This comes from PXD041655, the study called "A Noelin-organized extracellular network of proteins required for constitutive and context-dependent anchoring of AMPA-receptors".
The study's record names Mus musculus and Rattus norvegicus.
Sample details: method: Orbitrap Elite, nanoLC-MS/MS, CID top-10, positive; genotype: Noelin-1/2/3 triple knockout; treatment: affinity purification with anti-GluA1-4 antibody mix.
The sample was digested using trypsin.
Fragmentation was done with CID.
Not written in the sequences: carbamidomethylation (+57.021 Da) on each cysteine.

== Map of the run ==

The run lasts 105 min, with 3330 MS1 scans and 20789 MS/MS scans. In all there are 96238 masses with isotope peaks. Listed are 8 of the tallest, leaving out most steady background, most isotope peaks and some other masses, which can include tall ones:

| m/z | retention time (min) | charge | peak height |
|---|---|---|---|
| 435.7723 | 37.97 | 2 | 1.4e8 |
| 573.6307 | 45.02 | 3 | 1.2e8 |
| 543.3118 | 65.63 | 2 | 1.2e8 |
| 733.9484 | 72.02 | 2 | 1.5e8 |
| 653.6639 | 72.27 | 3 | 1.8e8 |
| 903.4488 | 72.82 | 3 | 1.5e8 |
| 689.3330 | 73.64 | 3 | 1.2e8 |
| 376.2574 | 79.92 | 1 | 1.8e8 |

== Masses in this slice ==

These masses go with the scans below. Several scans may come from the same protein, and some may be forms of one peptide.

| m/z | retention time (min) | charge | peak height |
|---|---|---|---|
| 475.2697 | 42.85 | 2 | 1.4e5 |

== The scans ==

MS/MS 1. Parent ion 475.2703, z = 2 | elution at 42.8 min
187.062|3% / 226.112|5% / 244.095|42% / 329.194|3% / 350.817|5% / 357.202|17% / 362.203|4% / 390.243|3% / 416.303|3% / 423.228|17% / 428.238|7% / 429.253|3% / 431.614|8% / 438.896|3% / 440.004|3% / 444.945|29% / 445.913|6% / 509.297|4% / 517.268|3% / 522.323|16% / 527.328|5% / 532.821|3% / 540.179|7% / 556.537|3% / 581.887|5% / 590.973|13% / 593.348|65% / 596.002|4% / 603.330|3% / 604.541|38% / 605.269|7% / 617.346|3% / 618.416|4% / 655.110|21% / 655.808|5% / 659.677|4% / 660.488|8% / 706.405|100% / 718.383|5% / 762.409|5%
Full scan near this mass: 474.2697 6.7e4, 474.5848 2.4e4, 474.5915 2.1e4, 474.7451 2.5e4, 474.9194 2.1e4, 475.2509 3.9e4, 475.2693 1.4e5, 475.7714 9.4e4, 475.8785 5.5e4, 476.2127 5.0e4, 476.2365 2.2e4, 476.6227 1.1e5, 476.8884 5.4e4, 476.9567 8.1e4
What each peak is: y3 +FEK 423.228; y5 +AV 593.348; y6 +I 706.405; b3 +[Formyl]-SKI 357.202; b4 +A 428.238; b5 +V 527.328; b2-H2O 226.112; b5-H2O 509.297; b6-NH3²⁺ 329.194
Peptide candidates:
  [Formyl]-SKIAVFEK, 40%
  S[Formyl]KIAVFEK, 25%
  SK[Formyl]IAVFEK, 20%
Positional isomers that this scan does not fully resolve.

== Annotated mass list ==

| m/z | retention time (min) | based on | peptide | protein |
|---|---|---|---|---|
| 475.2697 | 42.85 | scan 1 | [Formyl]-SKIAVFEK (site uncertain) | Gria1 |